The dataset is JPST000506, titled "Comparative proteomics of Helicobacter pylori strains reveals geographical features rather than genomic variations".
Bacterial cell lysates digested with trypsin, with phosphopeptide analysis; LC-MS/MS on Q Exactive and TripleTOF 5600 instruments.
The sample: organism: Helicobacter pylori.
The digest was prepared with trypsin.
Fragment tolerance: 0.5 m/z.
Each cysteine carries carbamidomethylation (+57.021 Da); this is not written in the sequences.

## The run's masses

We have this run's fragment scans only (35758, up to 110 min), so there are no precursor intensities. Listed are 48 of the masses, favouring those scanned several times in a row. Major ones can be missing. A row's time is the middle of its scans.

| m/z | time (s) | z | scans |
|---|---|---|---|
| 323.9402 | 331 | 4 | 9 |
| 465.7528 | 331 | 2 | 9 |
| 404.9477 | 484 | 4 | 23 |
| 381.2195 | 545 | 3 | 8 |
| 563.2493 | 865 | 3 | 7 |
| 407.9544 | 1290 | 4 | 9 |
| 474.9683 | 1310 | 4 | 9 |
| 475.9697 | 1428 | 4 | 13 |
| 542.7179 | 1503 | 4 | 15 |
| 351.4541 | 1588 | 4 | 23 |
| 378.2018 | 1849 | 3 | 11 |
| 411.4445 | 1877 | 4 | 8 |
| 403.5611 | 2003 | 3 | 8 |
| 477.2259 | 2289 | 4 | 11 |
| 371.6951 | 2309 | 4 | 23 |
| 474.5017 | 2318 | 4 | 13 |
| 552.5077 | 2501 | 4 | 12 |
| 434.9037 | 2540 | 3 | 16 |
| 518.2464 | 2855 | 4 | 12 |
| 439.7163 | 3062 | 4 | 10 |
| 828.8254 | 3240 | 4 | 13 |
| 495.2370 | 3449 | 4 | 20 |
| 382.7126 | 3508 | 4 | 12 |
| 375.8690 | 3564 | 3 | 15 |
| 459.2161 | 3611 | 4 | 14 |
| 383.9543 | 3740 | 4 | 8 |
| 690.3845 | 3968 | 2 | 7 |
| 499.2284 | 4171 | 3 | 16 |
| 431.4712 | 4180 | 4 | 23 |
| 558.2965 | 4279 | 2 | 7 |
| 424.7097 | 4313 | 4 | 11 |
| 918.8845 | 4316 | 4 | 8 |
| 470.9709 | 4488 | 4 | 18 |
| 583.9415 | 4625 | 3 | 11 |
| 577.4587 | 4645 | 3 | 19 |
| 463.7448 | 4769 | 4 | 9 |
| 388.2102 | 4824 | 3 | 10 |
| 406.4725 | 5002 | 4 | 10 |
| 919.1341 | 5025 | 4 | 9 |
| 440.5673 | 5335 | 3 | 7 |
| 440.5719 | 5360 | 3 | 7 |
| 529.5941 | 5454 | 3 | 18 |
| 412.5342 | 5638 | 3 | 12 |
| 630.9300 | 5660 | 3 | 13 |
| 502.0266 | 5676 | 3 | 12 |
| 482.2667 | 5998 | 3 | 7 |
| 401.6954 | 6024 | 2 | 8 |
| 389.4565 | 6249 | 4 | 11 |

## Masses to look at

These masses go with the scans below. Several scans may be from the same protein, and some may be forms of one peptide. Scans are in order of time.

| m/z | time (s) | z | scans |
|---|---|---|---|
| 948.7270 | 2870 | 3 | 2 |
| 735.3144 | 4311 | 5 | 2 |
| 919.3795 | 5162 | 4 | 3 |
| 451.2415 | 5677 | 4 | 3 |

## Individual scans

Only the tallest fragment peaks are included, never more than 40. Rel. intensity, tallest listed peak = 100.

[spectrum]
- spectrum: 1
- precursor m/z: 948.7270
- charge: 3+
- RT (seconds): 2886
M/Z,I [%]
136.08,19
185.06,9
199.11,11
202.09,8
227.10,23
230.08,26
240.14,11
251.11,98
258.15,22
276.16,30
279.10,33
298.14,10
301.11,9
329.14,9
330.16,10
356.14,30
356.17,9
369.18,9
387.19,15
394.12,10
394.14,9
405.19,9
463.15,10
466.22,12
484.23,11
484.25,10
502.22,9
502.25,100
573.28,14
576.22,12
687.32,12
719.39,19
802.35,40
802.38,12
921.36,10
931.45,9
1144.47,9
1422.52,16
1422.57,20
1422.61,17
Annotated peaks: no ion series assigned
Ranked matches: unidentified

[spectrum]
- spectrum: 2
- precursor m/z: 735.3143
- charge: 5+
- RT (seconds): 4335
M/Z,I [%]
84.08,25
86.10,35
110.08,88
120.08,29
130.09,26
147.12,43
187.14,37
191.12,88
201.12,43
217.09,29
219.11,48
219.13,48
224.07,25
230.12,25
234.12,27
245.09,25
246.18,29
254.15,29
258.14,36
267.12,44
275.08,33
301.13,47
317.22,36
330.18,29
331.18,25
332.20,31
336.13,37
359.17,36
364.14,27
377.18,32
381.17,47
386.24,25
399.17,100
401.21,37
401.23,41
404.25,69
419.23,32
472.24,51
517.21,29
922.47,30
Annotated peaks: y1 +K (147.12); y6(2+) (317.22); y9 +SSN[Deamidated] (922.47); b3 +NFH (399.17); b5(2+) +YT (332.20); y1-NH3 (130.09); b2-NH3 (245.09); a2 (234.12); imm. L/I (86.10); imm. H (110.08); imm. F (120.08)
Ranked matches:
1) NFHYTDENGNGTTINCGGSTNSNGTHSSN[Deamidated]GTNTLK [unlikely, 20%]
2) NFHYTDENGNGTTINCGGSTNSDGTHSSNGTNTLK [unlikely, 20%]
3) something unlisted [possible, 60%]

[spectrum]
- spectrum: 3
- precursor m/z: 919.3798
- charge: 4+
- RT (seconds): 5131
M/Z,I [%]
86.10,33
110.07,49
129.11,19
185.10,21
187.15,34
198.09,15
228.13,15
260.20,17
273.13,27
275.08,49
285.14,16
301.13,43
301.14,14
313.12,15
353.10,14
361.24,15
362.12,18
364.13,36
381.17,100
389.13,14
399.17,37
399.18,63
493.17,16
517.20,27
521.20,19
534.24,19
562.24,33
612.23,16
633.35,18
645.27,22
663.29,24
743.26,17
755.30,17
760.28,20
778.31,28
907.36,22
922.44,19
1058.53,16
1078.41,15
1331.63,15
Annotated peaks: no ion series assigned
Ranked matches: no peptide assigned

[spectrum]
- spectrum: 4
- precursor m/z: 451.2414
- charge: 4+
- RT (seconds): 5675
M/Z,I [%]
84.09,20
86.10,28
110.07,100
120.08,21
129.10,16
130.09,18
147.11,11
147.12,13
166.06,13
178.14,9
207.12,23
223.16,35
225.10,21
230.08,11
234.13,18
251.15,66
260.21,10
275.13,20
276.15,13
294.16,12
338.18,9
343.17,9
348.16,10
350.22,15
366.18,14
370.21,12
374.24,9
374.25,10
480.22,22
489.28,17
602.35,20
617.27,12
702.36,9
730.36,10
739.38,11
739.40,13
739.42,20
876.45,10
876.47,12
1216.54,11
Annotated peaks: y1 +K (147.12); y2 +I (260.21); y3(2+) +A (166.06); b2 +YS (251.15); b3 +V (350.22); y1-H2O (129.10); y1-NH3 (130.09); y4-H2O (370.21); a2 (223.16); imm. L/I (86.10); imm. F (120.08)
Ranked matches:
1) YSVVGSM[Oxidation]QAFKSIGAIK [possible, 45%]
2) AGMTPDLFQASLKSHAK [unlikely, 5%]
3) something unlisted [possible, 50%]

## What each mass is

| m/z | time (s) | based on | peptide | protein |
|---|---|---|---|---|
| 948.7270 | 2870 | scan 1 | unknown | - |
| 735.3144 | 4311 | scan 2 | NFHYTDENGNGTTINCGGSTNSNGTHSSN[Deamidated]GTNTLK (only a guess) | a variant or close relative of hopQ, if the peptide is right |
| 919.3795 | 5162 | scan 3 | unknown | - |
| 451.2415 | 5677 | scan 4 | YSVVGSM[Oxidation]QAFKSIGAIK (only a guess) | - |